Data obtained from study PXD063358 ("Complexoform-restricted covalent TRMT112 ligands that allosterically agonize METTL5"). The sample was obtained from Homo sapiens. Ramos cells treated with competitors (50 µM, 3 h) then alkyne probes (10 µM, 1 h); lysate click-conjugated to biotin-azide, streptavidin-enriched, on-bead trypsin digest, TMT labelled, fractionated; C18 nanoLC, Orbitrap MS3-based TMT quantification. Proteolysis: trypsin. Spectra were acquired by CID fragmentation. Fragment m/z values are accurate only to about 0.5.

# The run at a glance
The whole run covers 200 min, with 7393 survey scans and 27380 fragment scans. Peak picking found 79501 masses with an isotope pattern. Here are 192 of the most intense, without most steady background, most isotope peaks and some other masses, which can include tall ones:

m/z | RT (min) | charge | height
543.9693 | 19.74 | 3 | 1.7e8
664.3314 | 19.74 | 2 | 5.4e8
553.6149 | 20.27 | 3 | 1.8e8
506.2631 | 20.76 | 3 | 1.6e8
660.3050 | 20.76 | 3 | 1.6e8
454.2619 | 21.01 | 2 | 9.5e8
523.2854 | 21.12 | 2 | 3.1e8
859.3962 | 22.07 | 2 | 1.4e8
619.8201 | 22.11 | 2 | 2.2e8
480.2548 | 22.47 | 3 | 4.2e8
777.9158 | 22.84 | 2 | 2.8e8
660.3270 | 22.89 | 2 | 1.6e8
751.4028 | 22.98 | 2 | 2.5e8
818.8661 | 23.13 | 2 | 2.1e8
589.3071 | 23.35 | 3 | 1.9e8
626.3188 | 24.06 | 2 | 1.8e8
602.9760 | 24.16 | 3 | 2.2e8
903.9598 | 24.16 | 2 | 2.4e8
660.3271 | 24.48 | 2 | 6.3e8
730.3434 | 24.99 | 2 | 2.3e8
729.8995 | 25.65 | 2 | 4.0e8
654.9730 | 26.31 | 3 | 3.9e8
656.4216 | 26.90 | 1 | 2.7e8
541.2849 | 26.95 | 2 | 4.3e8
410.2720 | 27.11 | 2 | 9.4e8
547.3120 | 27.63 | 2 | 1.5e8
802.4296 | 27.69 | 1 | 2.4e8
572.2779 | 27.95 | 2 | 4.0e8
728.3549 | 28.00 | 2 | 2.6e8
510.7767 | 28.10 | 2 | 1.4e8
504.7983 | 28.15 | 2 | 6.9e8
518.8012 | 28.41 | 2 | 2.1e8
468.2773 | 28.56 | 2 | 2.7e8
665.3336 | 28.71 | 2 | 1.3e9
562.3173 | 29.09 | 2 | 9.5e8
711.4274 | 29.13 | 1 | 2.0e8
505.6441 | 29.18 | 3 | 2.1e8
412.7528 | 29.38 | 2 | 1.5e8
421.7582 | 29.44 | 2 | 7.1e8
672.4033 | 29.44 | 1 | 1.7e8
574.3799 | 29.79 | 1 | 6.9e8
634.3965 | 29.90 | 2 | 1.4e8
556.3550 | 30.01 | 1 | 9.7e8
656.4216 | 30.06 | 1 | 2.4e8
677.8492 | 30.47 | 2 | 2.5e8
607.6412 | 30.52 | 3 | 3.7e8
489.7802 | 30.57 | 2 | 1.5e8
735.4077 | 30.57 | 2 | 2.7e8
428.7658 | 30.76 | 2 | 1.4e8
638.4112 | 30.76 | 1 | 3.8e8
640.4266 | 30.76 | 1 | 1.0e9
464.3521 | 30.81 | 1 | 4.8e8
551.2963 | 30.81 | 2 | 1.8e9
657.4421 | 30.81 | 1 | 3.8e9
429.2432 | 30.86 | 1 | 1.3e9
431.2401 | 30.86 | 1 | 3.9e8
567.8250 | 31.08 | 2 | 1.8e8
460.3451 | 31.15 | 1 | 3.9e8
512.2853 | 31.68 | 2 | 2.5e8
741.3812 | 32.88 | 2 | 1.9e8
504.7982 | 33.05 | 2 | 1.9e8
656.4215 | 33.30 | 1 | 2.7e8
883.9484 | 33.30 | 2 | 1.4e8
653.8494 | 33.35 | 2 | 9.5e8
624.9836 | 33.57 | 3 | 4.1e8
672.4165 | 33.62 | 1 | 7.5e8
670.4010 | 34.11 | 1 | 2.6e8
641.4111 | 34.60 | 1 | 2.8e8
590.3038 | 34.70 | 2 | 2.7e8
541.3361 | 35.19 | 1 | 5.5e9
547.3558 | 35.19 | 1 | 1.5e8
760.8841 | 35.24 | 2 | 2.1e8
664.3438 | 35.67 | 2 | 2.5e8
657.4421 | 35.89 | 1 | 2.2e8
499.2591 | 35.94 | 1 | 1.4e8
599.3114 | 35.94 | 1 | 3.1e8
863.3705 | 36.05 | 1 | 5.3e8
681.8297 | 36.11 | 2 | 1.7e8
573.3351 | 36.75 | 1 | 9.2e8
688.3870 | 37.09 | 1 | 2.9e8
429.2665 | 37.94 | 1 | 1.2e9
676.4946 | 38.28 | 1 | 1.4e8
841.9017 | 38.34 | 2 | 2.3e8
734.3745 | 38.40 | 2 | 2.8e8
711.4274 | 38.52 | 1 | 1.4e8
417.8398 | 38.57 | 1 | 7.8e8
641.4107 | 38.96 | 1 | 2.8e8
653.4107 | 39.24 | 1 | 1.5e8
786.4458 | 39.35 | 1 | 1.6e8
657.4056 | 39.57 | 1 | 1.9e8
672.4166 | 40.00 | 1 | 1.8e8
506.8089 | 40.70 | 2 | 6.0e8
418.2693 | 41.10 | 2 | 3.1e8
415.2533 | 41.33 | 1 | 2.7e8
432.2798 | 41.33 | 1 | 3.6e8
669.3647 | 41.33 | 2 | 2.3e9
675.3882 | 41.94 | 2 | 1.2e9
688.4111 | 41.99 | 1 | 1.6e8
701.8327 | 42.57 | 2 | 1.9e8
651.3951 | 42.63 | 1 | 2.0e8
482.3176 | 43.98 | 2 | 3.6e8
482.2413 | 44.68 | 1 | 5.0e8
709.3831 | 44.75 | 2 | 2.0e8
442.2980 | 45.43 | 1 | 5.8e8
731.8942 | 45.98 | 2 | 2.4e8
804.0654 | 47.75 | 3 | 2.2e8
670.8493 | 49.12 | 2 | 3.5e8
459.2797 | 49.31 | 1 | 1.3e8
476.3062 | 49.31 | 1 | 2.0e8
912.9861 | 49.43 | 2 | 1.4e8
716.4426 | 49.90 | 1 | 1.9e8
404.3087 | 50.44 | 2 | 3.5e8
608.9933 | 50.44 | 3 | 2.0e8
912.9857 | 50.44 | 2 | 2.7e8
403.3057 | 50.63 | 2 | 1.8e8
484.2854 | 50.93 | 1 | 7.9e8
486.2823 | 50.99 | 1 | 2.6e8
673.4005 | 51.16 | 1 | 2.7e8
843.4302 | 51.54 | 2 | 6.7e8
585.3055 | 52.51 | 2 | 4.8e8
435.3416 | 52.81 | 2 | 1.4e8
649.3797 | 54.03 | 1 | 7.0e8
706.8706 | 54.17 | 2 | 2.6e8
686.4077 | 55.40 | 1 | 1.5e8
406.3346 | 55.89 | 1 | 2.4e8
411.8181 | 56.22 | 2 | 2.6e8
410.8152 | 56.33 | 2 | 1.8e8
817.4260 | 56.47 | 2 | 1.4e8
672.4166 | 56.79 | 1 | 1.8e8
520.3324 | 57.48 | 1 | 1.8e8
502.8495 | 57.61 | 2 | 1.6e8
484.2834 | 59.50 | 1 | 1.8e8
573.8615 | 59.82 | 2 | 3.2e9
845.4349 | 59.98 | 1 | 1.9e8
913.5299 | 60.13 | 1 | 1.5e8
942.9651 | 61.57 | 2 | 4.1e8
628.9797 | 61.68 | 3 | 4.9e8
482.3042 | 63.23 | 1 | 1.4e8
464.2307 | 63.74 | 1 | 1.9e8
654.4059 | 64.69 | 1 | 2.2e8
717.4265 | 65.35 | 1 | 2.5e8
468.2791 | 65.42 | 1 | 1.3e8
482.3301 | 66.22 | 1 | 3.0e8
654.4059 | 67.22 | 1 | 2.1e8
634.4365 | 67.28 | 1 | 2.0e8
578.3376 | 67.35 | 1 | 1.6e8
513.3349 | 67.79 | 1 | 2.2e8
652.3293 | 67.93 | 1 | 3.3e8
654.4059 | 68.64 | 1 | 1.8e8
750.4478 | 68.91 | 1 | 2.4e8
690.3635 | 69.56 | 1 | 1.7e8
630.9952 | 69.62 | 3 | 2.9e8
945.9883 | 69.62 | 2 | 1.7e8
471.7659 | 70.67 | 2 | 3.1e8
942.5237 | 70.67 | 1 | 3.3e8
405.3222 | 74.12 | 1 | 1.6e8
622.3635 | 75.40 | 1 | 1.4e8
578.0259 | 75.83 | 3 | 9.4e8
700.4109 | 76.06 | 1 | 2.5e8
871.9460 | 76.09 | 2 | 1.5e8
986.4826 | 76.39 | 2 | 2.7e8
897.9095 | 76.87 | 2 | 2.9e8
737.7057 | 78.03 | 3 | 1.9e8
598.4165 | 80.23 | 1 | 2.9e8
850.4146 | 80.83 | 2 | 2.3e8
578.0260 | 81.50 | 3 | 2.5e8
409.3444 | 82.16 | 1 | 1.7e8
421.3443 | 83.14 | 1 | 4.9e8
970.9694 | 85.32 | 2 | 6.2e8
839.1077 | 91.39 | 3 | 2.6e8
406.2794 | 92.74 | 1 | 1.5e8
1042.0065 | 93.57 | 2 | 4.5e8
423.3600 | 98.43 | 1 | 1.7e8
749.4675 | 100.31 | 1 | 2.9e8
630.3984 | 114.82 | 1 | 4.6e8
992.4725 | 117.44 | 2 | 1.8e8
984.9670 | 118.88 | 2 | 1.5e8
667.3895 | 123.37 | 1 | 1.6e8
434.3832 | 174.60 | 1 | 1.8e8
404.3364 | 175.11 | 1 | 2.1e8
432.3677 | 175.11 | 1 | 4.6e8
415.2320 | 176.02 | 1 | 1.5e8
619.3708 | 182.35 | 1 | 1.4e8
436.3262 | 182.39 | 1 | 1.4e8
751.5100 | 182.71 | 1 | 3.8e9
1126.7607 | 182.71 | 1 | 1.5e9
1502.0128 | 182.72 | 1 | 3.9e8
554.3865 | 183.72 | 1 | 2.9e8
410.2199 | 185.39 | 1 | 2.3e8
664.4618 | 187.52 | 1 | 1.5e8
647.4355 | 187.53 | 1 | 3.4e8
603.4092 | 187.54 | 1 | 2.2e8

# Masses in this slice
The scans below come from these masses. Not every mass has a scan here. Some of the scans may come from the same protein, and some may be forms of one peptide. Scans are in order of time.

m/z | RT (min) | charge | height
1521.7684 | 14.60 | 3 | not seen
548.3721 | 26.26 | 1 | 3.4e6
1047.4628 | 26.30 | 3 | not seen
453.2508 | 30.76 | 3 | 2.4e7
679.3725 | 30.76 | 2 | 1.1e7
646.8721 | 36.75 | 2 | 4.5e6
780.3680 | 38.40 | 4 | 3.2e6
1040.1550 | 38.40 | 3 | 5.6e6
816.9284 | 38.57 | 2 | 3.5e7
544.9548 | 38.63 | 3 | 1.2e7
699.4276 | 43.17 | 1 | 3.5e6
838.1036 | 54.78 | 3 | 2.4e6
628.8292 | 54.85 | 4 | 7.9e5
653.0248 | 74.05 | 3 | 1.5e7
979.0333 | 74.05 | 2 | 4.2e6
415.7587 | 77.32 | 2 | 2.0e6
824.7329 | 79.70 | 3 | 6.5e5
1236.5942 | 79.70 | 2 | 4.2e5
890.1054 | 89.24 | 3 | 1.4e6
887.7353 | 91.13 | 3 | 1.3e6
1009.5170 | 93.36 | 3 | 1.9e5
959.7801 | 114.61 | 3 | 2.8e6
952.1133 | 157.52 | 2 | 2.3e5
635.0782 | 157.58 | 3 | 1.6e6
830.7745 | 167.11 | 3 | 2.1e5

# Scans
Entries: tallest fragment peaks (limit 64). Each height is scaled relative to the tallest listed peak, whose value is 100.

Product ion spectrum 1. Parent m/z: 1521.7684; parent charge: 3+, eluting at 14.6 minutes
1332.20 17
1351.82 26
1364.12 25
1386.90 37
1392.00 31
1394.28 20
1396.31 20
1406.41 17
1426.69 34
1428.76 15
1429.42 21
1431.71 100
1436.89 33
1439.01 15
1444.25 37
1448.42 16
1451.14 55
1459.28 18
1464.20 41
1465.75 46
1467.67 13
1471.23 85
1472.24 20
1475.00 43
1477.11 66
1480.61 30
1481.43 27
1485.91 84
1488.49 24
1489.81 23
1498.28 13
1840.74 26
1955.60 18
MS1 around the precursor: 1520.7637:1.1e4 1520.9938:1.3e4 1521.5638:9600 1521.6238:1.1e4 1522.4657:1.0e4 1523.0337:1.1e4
Matched peaks: no assignments
Possible peptides: unknown

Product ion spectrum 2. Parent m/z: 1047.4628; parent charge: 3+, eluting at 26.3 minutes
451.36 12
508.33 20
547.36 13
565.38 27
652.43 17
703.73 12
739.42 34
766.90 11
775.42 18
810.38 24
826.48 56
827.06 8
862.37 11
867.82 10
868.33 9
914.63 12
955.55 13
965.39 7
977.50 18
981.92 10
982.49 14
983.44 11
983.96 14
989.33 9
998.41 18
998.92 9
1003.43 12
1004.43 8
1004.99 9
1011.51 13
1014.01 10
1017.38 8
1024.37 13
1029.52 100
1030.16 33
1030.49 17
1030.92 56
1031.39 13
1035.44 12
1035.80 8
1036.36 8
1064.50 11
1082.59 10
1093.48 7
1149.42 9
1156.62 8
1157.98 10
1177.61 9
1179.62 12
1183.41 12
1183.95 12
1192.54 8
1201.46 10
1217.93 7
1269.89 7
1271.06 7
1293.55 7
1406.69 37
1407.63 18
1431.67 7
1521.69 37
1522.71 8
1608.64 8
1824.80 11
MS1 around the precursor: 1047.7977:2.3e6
Matched peaks: 451.36: y1 +K[TMTpro], 508.33: y2 +G, 565.38: y3 +G, 652.43: y4 +S, 739.42: y5 +S, 826.48: y6 +S, 955.55: y7 +E, 1156.62: y9 +NS, 1431.67: y11 +DC[Carbamidomethyl], 766.90: y12^2+ +T, 810.38: y13^2+ +S, 867.82: y14^2+ +D, 981.92: y16^2+ +NL, 1082.59: y18^2+ +SD, 1183.41: y20^2+ +SD, 547.36: b4, 775.42: b7 +GGN, 862.37: b8 +S, 977.50: b9 +D, 1064.50: b10 +S, 1179.62: b11 +D, 1293.55: b12 +N, 1406.69: b13 +L, 703.73: b13^2+, 1521.69: b14 +D, 1608.64: b15 +S, 1824.80: b17 +TD, 1093.48: b20^2+ +C[Carbamidomethyl]NS, 1157.98: b21^2+ +E, 1201.46: b22^2+ +S, 1030.16: y17-H2O^2+, 983.96: b18-H2O^2+, 1192.54: b22-H2O^2+, 1407.63: b13 isotope, 1522.71: b14 isotope
Possible peptides: {"[TMTpro]-GGGAGGNSDSDNLDSTDC[Carbamidomethyl]NSESSSGGK[TMTpro]": "confident, 99%"}
Source protein: Ankyrin repeat and KH domain-containing protein 1 (ANKHD1, Q8IWZ3)

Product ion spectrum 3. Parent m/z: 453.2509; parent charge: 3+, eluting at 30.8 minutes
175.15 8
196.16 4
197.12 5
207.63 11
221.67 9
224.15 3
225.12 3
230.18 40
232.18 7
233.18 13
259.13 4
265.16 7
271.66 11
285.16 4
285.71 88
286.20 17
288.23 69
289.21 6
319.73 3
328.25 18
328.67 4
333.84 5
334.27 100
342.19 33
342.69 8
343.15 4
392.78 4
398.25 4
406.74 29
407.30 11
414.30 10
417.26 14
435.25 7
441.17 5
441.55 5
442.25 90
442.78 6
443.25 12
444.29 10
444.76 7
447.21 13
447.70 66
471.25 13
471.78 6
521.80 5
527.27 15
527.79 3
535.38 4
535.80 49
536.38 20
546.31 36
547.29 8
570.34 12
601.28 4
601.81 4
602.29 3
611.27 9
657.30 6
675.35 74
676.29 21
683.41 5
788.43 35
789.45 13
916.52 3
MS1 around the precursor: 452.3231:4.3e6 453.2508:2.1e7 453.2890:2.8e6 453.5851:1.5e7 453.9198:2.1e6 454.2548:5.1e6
Matched peaks: 175.15: y1 +R, 288.23: y2 +L, 417.26: y3 +E, 546.31: y4 +E, 675.35: y5 +E, 788.43: y6 +L, 916.52: y7 +Q, 442.25: b1 +[TMTpro]-H, 221.67: b1^2+, 570.34: b2 +Q, 285.71: b2^2+, 683.41: b3 +L, 342.19: b3^2+, 406.74: b4^2+ +E, 471.25: b5^2+ +E, 535.80: b6^2+ +E, 657.30: y5-H2O, 414.30: a1, 527.27: b6-NH3^2+ or b6-H2O^2+, 447.21: p-H2O^3+, 547.29: y4 isotope, 676.29: y5 isotope, 789.45: y6 isotope
Possible peptides: {"[TMTpro]-HQLEEELR": "confident, 99%"}
Source protein: Targeting protein for Xklp2 (TPX2, Q9ULW0)

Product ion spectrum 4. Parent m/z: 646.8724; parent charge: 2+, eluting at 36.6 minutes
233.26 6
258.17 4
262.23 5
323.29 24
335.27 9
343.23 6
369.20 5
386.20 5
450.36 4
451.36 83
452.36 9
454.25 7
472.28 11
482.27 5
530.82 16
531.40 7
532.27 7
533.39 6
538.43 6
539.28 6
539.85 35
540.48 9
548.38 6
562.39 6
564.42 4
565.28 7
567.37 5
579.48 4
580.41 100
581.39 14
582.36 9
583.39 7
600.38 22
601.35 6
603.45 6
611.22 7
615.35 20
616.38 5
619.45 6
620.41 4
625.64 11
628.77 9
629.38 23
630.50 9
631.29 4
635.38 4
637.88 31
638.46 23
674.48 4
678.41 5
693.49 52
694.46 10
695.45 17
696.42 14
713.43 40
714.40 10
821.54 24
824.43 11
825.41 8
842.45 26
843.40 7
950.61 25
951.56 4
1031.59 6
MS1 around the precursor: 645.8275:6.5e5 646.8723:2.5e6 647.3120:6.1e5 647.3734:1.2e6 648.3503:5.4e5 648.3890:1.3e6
Matched peaks: 451.36: y1 +K[TMTpro], 580.41: y2 +E, 693.49: y3 +L, 821.54: y4 +Q, 950.61: y5 +E, 539.85: y6^2+ +Q, 343.23: b3 +TLQ, 472.28: b4 +E, 600.38: b5 +Q, 713.43: b6 +L, 842.45: b7 +E, 562.39: y2-H2O, 530.82: y6-H2O^2+, 454.25: b4-H2O, 695.45: b6-H2O, 824.43: b7-H2O, 637.88: p-H2O^2+, 452.36: y1 isotope, 581.39: y2 isotope, 601.35: b5 isotope, 694.46: y3 isotope, 714.40: b6 isotope, 843.40: b7 isotope, 951.56: y5 isotope
Possible peptides: {"TLQEQLEK[TMTpro]": "confident, 99%"}
Source protein: Pinin (PNN, Q9H307)

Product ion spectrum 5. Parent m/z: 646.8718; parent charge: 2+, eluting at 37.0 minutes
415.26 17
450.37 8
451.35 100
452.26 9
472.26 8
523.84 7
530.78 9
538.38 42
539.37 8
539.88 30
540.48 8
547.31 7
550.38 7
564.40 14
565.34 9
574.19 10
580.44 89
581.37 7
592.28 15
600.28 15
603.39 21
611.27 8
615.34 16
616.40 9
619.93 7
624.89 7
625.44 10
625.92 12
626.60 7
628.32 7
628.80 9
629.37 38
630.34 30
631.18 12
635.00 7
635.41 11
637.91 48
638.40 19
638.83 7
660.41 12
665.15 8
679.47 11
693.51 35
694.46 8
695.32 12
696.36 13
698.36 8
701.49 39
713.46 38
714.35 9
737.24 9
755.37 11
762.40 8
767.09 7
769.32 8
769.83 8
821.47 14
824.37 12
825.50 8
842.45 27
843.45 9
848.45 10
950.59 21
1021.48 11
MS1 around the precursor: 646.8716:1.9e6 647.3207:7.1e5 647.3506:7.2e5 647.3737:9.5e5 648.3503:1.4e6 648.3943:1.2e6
The same precursor as scan 4 and at about the same time. Shared peaks include that scan's b6, b7, y1, y2, y3, y4, y5 and y6^2+.
Matched peaks: 451.35: y1 +K[TMTpro], 580.44: y2 +E, 693.51: y3 +L, 821.47: y4 +Q, 950.59: y5 +E, 539.88: y6^2+ +Q, 472.26: b4, 600.28: b5 +Q, 713.46: b6 +L, 842.45: b7 +E, 695.32: b6-H2O, 696.36: b6-NH3, 824.37: b7-H2O, 637.91: p-H2O^2+, 452.26: y1 isotope, 581.37: y2 isotope, 694.46: y3 isotope, 714.35: b6 isotope, 825.50: b7-H2O isotope, 843.45: b7 isotope
Possible peptides: {"TLQEQLEK[TMTpro]": "confident, 99%"}
Source protein: Pinin (PNN, Q9H307)

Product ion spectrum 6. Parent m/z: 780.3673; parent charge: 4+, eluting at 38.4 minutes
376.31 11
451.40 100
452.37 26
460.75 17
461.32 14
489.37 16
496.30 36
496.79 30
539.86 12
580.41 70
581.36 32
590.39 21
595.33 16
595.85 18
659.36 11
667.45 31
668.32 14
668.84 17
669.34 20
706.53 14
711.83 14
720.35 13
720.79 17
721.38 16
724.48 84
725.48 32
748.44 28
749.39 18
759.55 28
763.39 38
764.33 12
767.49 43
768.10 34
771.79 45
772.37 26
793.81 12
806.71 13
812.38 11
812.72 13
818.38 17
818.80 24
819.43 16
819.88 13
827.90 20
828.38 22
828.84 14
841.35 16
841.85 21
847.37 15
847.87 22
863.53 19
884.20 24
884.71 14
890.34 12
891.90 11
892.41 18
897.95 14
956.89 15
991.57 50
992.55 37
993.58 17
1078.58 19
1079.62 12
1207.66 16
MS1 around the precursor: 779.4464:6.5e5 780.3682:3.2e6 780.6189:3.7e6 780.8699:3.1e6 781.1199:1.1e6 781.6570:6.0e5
Matched peaks: 451.40: y1 +K[TMTpro], 580.41: y2 +E, 667.45: y3 +S, 724.48: y4 +G, 720.35: y10^2+, 827.90: y12^2+ +SQ, 891.90: y13^2+ +Q, 376.31: b1 +[TMTpro]-A, 489.37: b2 +L, 590.39: b3 +T, 748.44: b5 +SA, 863.53: b6 +D, 991.57: b8 +GA, 1078.58: b9 +S, 1207.66: b10 +E, 767.49: b13-H2O^2+, 452.37: y1 isotope, 581.36: y2 isotope, 668.32: y3 isotope, 725.48: y4 isotope, 992.55: b8 isotope, 1079.62: b9 isotope
Possible peptides: {"[TMTpro]-ALTSADGASEEQSQNDEDNQGSEK[TMTpro]": "confident, 99%"}
Source protein: Small ribosomal subunit protein mS27 (MRPS27, Q92552)

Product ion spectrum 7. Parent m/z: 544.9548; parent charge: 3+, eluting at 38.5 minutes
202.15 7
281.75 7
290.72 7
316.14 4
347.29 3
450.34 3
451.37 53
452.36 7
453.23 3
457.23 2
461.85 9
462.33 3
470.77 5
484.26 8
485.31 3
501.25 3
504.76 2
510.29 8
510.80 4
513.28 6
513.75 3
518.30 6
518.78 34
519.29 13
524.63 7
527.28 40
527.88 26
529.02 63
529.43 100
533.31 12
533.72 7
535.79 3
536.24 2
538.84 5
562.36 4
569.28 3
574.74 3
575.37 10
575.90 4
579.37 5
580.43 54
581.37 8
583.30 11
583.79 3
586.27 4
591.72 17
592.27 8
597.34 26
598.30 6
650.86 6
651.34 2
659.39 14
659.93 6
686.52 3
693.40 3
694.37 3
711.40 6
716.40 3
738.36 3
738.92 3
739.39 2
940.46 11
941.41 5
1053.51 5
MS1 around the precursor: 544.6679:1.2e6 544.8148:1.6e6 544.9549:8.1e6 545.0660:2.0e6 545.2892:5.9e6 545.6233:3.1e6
Matched peaks: 451.37: y1 +K[TMTpro], 580.43: y2 +E, 518.78: y6^2+, 575.37: y7^2+ +L, 659.39: y9^2+ +PA, 716.40: y10^2+ +N, 202.15: b2 +NS, 316.14: b3 +N, 484.26: b5 +PA, 597.34: b6 +L, 711.40: b7 +N, 940.46: b9 +DN, 470.77: b9^2+, 1053.51: b10 +L, 527.28: b10^2+, 591.72: b11^2+ +E, 562.36: y2-H2O, 579.37: b6-H2O, 461.85: y5^2+ or b9-H2O^2+, 452.36: y1 isotope, 485.31: b5 isotope, 581.37: y2 isotope, 598.30: b6 isotope, 941.41: b9 isotope
Possible peptides: {"NSNPALNDNLEK[TMTpro]": "confident, 99%"}
Source protein: Chloride intracellular channel protein 1 (CLIC1, O00299)

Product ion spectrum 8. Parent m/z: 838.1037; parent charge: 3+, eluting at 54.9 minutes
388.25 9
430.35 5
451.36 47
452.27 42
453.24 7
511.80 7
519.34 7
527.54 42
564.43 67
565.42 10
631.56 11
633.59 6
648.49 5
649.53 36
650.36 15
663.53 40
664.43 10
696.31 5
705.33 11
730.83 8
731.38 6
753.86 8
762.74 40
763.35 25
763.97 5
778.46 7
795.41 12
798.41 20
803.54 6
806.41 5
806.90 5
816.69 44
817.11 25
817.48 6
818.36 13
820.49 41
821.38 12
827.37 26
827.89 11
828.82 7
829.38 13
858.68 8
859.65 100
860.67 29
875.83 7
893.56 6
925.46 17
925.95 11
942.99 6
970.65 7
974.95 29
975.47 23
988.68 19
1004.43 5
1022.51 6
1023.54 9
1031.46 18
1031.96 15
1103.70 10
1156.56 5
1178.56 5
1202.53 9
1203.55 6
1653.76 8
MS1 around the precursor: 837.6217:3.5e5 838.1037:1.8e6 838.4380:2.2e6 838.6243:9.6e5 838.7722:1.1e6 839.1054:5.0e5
Matched peaks: 451.36: y1 +K[TMTpro], 564.43: y2 +I, 663.53: y3 +V, 859.65: y5 +PV, 430.35: y5^2+, 988.68: y6 +E, 1103.70: y7 +D, 803.54: y11^2+, 778.46: b4, 1022.51: b6 +ED, 511.80: b6^2+, 705.33: b9^2+ +EEE, 1653.76: b11 +DE, 827.37: b11^2+, 875.83: b12^2+ +P, 925.46: b13^2+ +V, 974.95: b14^2+ +V, 1031.46: b15^2+ +I, 970.65: y6-H2O, 753.86: b10-H2O^2+, 818.36: b11-H2O^2+, 762.74: b10^2+ or y4, 565.42: y2 isotope, 664.43: y3 isotope, 860.67: y5 isotope
Possible peptides: {"M[Oxidation]PTK[TMTpro]EDEEEDEPVVIK[TMTpro]": "confident, 99%"}
Source protein: Targeting protein for Xklp2 (TPX2, Q9ULW0)

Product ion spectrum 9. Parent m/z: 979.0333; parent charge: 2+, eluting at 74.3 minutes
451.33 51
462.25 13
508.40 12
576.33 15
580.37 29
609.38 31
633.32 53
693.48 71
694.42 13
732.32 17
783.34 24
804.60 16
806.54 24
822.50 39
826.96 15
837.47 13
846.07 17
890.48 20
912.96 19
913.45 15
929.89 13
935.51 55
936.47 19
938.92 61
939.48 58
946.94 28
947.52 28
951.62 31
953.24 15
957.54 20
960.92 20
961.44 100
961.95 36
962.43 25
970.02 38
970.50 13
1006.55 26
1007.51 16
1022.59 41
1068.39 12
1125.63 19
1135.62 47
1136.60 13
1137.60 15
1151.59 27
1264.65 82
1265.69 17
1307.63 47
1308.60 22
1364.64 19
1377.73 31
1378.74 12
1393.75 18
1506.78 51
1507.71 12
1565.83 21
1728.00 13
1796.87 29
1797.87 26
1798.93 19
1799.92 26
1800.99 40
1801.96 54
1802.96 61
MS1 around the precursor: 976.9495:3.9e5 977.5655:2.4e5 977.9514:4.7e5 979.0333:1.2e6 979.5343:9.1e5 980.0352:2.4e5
Matched peaks: 451.33: y1 +K[TMTpro], 580.37: y2 +E, 693.48: y3 +L, 822.50: y4 +E, 951.62: y5 +E, 1022.59: y6 +A, 1151.59: y7 +E, 576.33: y7^2+, 633.32: y8^2+ +L, 1393.75: y9 +E, 1565.83: y11 +TA, 806.54: b5, 935.51: b6 +E, 1006.55: b7 +A, 1135.62: b8 +E, 1377.73: b10 +EL, 1506.78: b11 +E, 804.60: y4-H2O, 1264.65: y8 or b9, 970.02: p-H2O^2+, 694.42: y3 isotope, 936.47: b6 isotope, 1007.51: b7 isotope, 1136.60: b8 isotope, 1378.74: b10 isotope, 1507.71: b11 isotope
Possible peptides: {"[TMTpro]-STAELEAEELEK[TMTpro]": "confident, 99%"}
Source protein: Targeting protein for Xklp2 (TPX2, Q9ULW0)

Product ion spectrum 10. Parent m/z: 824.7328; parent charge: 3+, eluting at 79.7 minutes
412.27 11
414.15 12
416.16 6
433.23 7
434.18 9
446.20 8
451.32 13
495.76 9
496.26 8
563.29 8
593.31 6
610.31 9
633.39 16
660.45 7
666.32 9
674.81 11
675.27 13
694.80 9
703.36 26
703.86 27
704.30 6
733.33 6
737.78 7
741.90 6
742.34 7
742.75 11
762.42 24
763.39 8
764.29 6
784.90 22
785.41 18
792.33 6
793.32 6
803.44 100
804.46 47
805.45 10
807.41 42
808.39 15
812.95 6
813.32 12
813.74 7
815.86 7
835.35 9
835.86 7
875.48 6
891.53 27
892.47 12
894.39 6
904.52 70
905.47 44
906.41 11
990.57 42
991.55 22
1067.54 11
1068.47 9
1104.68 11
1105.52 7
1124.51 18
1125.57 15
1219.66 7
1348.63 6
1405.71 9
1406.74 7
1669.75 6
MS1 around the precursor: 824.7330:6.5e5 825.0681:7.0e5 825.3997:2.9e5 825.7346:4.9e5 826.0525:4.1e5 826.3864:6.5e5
Matched peaks: 446.20: y4, 593.31: y5 +M[Oxidation], 803.44: y7 +PL, 904.52: y8 +T, 1067.54: y9 +Y, 1124.51: y10 +G, 741.90: y13^2+ +NDE, 433.23: b2 +[TMTpro]-GA, 633.39: b4 +SL, 762.42: b5 +E, 891.53: b6 +E, 990.57: b7 +V, 495.76: b7^2+, 1104.68: b8 +N, 1219.66: b9 +D, 610.31: b9^2+, 1348.63: b10 +E, 675.27: b10^2+, 1405.71: b11 +G, 703.36: b11^2+, 784.90: b12^2+ +Y, 1669.75: b13 +T, 835.35: b13^2+, 666.32: b10-H2O^2+ or b10-NH3^2+, 763.39: b5 isotope, 804.46: y7 isotope, 892.47: b6 isotope, 905.47: y8 isotope, 991.55: b7 isotope, 1068.47: y9 isotope, 1105.52: b8 isotope, 1125.57: y10 isotope, 1406.74: b11 isotope
Possible peptides: {"[TMTpro]-GASLEEVNDEGYTPLM[Oxidation]EAAR": "confident, 99%"}
Source protein: Ankyrin repeat domain-containing protein 17 (ANKRD17, O75179)

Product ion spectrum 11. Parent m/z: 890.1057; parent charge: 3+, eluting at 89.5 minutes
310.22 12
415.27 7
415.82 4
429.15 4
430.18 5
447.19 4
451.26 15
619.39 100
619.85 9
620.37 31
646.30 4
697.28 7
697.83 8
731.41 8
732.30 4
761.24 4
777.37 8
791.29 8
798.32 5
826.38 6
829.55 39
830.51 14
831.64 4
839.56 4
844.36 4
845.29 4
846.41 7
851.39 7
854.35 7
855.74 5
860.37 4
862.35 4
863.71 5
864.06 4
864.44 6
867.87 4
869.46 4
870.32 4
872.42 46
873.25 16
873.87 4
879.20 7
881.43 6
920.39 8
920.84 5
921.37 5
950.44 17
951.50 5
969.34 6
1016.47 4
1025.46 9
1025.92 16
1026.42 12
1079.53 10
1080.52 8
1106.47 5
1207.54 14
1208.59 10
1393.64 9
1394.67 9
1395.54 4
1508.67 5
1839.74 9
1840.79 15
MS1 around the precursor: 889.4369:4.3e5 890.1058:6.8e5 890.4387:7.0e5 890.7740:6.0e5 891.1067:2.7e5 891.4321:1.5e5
Matched peaks: 451.26: y1 +K[TMTpro], 619.39: y3 +PA, 310.22: y3^2+, 829.55: y5 +PI, 415.27: y5^2+, 731.41: y10^2+, 860.37: y12^2+ +EQ, 447.19: b2 +[TMTpro]-AA, 851.39: b5 +DC[Carbamidomethyl]E, 950.44: b6 +V, 1079.53: b7 +E, 1207.54: b8 +Q, 1393.64: b9 +W, 697.28: b9^2+, 1508.67: b10 +D, 798.32: b11^2+ +S, 1839.74: b13 +DE, 920.39: b13^2+, 1025.92: b15^2+ +PI, 1016.47: b15-H2O^2+, 830.51: y5 isotope, 951.50: b6 isotope, 1080.52: b7 isotope, 1208.59: b8 isotope, 1394.67: b9 isotope
Possible peptides: {"[TMTpro]-AADC[Carbamidomethyl]EVEQWDSDEPIPAK[TMTpro]": "confident, 99%"}
Source protein: Glyoxylate reductase/hydroxypyruvate reductase (GRHPR, Q9UBQ7)

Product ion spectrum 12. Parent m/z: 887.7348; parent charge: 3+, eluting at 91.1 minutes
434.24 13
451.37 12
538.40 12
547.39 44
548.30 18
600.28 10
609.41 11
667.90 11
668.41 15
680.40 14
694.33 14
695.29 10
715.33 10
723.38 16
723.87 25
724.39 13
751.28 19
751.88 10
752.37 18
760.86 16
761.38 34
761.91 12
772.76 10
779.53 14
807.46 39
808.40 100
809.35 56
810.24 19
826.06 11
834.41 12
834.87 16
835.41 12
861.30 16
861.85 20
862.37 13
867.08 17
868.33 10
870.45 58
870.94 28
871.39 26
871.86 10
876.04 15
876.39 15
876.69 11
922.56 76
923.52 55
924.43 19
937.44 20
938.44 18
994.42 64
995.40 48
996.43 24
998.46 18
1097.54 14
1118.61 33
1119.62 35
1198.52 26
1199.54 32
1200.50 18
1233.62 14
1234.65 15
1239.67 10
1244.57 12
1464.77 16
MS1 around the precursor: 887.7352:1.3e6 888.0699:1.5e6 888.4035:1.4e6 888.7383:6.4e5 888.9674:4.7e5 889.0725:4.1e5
Matched peaks: 694.33: y5, 751.28: y6 +G, 808.40: y7 +G, 937.44: y8 +E, 994.42: y9 +G, 1198.52: y11 +GF, 870.45: y16^2+, 434.24: b1 +[TMTpro]-E, 547.39: b2 +L, 807.46: b4 +PY, 922.56: b5 +D, 1118.61: b7 +PV, 1233.62: b8 +D, 760.86: b11^2+ +TEG, 834.41: b12^2+ +F, 723.38: b10-H2O^2+, 751.88: b11-H2O^2+, 779.53: a4, 548.30: b2 isotope, 809.35: y7 isotope, 923.52: b5 isotope, 995.40: y9 isotope
Possible peptides: {"[TMTpro]-ELPYDPVDTEGFGEGGDM[Oxidation]QER": "confident, 99%"}
Source protein: Nitric oxide-associated protein 1 (NOA1, Q8NC60)

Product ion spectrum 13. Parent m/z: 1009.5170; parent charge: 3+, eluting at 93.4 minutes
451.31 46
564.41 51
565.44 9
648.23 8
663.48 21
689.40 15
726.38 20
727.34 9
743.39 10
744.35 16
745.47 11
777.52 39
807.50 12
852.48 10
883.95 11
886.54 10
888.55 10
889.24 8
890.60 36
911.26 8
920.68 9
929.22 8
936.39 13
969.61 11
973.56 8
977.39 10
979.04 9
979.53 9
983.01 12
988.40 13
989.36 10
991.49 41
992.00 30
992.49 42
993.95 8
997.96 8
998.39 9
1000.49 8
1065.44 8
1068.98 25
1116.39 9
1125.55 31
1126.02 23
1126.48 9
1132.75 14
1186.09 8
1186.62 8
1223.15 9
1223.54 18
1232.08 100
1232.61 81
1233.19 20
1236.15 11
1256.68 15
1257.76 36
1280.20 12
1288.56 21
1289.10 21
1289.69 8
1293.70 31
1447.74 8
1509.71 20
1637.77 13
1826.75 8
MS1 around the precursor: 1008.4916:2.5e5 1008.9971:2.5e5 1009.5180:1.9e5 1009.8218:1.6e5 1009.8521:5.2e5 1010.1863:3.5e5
Matched peaks: 451.31: y1 +K[TMTpro], 564.41: y2 +L, 663.48: y3 +V, 777.52: y4 +N, 890.60: y5 +L, 1132.75: y7 +NQ, 807.50: b5, 936.39: b6 +E, 1065.44: b7 +E, 1293.70: b9 +DL, 1509.71: b11 +SE, 1637.77: b12 +Q, 883.95: b13^2+ +E, 1068.98: b16^2+ +QNQ, 1125.55: b17^2+ +L, 1232.08: b19^2+ +NV, 1288.56: b20^2+ +L, 1223.15: b19-H2O^2+, 565.44: y2 isotope
Possible peptides: {"[TMTpro]-DSTQAEEDLSEQEQNQLNVLK[TMTpro]": "confident, 99%"}
Source protein: Nitric oxide-associated protein 1 (NOA1, Q8NC60)

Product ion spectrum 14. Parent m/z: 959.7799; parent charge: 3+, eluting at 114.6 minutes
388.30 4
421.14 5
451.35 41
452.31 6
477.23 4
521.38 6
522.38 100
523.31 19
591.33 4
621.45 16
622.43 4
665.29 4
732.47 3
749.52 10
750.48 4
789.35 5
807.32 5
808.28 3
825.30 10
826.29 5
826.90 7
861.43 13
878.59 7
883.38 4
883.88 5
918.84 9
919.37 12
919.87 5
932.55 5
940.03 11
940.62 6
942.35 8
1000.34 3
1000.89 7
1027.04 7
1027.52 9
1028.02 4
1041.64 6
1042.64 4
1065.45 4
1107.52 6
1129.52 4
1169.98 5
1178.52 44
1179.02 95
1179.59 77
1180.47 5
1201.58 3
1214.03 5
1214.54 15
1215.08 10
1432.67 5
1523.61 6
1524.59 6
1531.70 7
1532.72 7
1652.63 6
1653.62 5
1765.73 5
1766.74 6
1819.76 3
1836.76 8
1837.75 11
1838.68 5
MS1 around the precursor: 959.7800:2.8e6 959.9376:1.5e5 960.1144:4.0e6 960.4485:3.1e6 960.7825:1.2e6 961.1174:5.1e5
Matched peaks: 451.35: y1 +K[TMTpro], 522.38: y2 +A, 621.45: y3 +V, 749.52: y4 +Q, 878.59: y5 +E, 1041.64: y6 +Y, 521.38: y6^2+, 1027.04: y15^2+, 1107.52: y16^2+ +C[Carbamidomethyl], 477.23: b4, 665.29: b6 +ST, 825.30: b7 +C[Carbamidomethyl], 1523.61: b13, 1652.63: b14 +E, 826.90: b14^2+, 1765.73: b15 +L, 883.38: b15^2+, 1836.76: b16 +A, 919.37: b16^2+, 1000.34: b17^2+ +Y, 1178.52: b20^2+ +EQV, 1214.03: b21^2+ +A, 732.47: y4-NH3, 861.43: y5-NH3, 807.32: b7-H2O, 452.31: y1 isotope, 523.31: y2 isotope, 622.43: y3 isotope, 750.48: y4 isotope, 826.29: b7 isotope, 1042.64: y6 isotope, 1524.59: b13 isotope, 1653.62: b14 isotope, 1766.74: b15 isotope
Possible peptides: {"EEFASTC[Carbamidomethyl]PDDEEIELAYEQVAK[TMTpro]": "confident, 99%"}
Source protein: Chloride intracellular channel protein 1 (CLIC1, O00299)

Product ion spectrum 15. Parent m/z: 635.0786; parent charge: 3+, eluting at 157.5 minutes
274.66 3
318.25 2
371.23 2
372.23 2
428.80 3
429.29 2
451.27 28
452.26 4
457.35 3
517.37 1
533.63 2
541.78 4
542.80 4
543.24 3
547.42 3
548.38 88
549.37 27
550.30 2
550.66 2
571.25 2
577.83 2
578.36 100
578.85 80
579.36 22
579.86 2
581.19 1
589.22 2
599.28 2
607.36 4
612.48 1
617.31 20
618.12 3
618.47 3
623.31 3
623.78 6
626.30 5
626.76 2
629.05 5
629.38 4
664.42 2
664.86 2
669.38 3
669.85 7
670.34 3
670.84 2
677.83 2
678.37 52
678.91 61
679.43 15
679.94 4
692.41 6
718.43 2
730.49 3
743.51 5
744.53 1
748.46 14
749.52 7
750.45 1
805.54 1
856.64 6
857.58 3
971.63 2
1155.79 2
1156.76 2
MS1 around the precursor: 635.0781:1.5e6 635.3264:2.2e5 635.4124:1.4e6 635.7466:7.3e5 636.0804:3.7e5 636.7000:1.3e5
Matched peaks: 451.27: y1 +K[TMTpro], 548.38: y2 +P, 274.66: y2^2+, 748.46: y4 +LS, 517.37: b2 +[TMTpro]-VL, 743.51: b4 +IL, 856.64: b5 +L, 457.35: b6^2+ +G, 542.80: b8^2+ +GN, 578.36: b9^2+ +A, 678.91: b11^2+ +LS, 617.31: y3-H2O, 730.49: y4-H2O, 669.38: b11-H2O^2+, 452.26: y1 isotope, 549.37: y2 isotope, 618.12: y3-H2O isotope, 744.53: b4 isotope, 749.52: y4 isotope, 857.58: b5 isotope
Possible peptides: {"[TMTpro]-VLILLGGNALSPK[TMTpro]": "confident, 99%"}
Source protein: MAD2L1-binding protein (MAD2L1BP, Q15013)

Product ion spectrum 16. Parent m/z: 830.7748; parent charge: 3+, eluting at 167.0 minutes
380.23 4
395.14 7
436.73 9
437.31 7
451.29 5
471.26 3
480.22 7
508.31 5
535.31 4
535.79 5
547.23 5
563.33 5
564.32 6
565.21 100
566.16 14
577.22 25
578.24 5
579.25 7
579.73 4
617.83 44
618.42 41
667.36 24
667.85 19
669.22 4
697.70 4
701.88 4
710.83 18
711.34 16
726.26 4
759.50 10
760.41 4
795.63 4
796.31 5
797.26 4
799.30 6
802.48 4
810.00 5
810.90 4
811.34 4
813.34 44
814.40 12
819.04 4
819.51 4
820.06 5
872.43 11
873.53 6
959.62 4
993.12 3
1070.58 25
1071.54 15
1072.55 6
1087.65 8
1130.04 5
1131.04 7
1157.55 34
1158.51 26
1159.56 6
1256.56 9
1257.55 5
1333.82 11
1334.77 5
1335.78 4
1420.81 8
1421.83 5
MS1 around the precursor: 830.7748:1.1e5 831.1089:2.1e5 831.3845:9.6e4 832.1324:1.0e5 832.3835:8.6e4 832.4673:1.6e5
Matched peaks: 395.14: y3 +YGR, 508.31: y4 +I, 535.79: y9^2+, 1157.55: y10 +S, 579.25: y10^2+, 1256.56: y11 +V, 810.00: y14^2+ +SQF, 759.50: b4, 872.43: b5 +L, 436.73: b5^2+, 959.62: b6 +S, 1087.65: b7 +Q, 617.83: b8^2+ +F, 1333.82: b9 +V, 667.36: b9^2+, 1420.81: b10 +S, 710.83: b10^2+, 618.42: a3, 1070.58: y9 or b7-NH3, 760.41: b4 isotope, 873.53: b5 isotope, 1158.51: y10 isotope, 1257.55: y11 isotope, 1334.77: b9 isotope, 1421.83: b10 isotope
Possible peptides: {"[TMTpro]-NVQLLSQFVSPFTGC[Carbamidomethyl]IYGR": "confident, 99%"}
Source protein: Small ribosomal subunit protein bS18m (MRPS18C, Q9Y3D5)

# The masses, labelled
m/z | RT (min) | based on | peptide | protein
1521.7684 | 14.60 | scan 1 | not assigned | -
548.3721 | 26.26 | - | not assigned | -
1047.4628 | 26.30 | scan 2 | [TMTpro]-GGGAGGNSDSDNLDSTDC[Carbamidomethyl]NSESSSGGK[TMTpro] | ANKHD1
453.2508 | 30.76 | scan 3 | [TMTpro]-HQLEEELR | TPX2
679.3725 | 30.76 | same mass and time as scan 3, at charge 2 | [TMTpro]-HQLEEELR | TPX2
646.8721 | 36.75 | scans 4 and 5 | TLQEQLEK[TMTpro] | PNN
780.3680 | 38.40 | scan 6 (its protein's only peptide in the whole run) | [TMTpro]-ALTSADGASEEQSQNDEDNQGSEK[TMTpro] | MRPS27 (rests on one peptide)
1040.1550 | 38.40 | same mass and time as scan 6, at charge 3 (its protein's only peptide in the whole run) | [TMTpro]-ALTSADGASEEQSQNDEDNQGSEK[TMTpro] | MRPS27 (rests on one peptide)
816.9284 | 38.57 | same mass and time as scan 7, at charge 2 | NSNPALNDNLEK[TMTpro] | CLIC1
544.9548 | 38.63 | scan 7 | NSNPALNDNLEK[TMTpro] | CLIC1
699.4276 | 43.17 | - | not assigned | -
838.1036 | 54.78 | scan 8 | M[Oxidation]PTK[TMTpro]EDEEEDEPVVIK[TMTpro] | TPX2
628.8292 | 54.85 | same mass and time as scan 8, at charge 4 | M[Oxidation]PTK[TMTpro]EDEEEDEPVVIK[TMTpro] | TPX2
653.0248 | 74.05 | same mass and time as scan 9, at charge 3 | [TMTpro]-STAELEAEELEK[TMTpro] | TPX2
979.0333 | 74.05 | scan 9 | [TMTpro]-STAELEAEELEK[TMTpro] | TPX2
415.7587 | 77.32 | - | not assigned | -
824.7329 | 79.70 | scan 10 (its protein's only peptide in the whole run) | [TMTpro]-GASLEEVNDEGYTPLM[Oxidation]EAAR | ANKRD17 (rests on one peptide)
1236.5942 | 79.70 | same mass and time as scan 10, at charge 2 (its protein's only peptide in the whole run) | [TMTpro]-GASLEEVNDEGYTPLM[Oxidation]EAAR | ANKRD17 (rests on one peptide)
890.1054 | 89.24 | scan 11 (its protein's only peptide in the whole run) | [TMTpro]-AADC[Carbamidomethyl]EVEQWDSDEPIPAK[TMTpro] | GRHPR (rests on one peptide)
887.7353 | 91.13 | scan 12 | [TMTpro]-ELPYDPVDTEGFGEGGDM[Oxidation]QER | NOA1
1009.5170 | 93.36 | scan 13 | [TMTpro]-DSTQAEEDLSEQEQNQLNVLK[TMTpro] | NOA1
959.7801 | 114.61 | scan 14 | EEFASTC[Carbamidomethyl]PDDEEIELAYEQVAK[TMTpro] | CLIC1
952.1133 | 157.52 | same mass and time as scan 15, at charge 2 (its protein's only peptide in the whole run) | [TMTpro]-VLILLGGNALSPK[TMTpro] | MAD2L1BP (rests on one peptide)
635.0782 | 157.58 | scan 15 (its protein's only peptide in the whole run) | [TMTpro]-VLILLGGNALSPK[TMTpro] | MAD2L1BP (rests on one peptide)
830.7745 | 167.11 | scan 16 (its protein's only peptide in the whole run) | [TMTpro]-NVQLLSQFVSPFTGC[Carbamidomethyl]IYGR | MRPS18C (rests on one peptide)

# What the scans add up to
- Scans 3, 8 and 9: 3 peptides of Targeting protein for Xklp2 (TPX2, Q9ULW0). These scans cover residues 385-396, 497-512 and 610-617 of its 747 residues.
- Scans 7 and 14: 2 peptides of Chloride intracellular channel protein 1 (CLIC1, O00299). These scans cover residues 120-131 and 217-238 of its 241 residues.
- Scans 12 and 13: 2 peptides of Nitric oxide-associated protein 1 (NOA1, Q8NC60). These scans cover residues 51-71 and 410-430 of its 698 residues.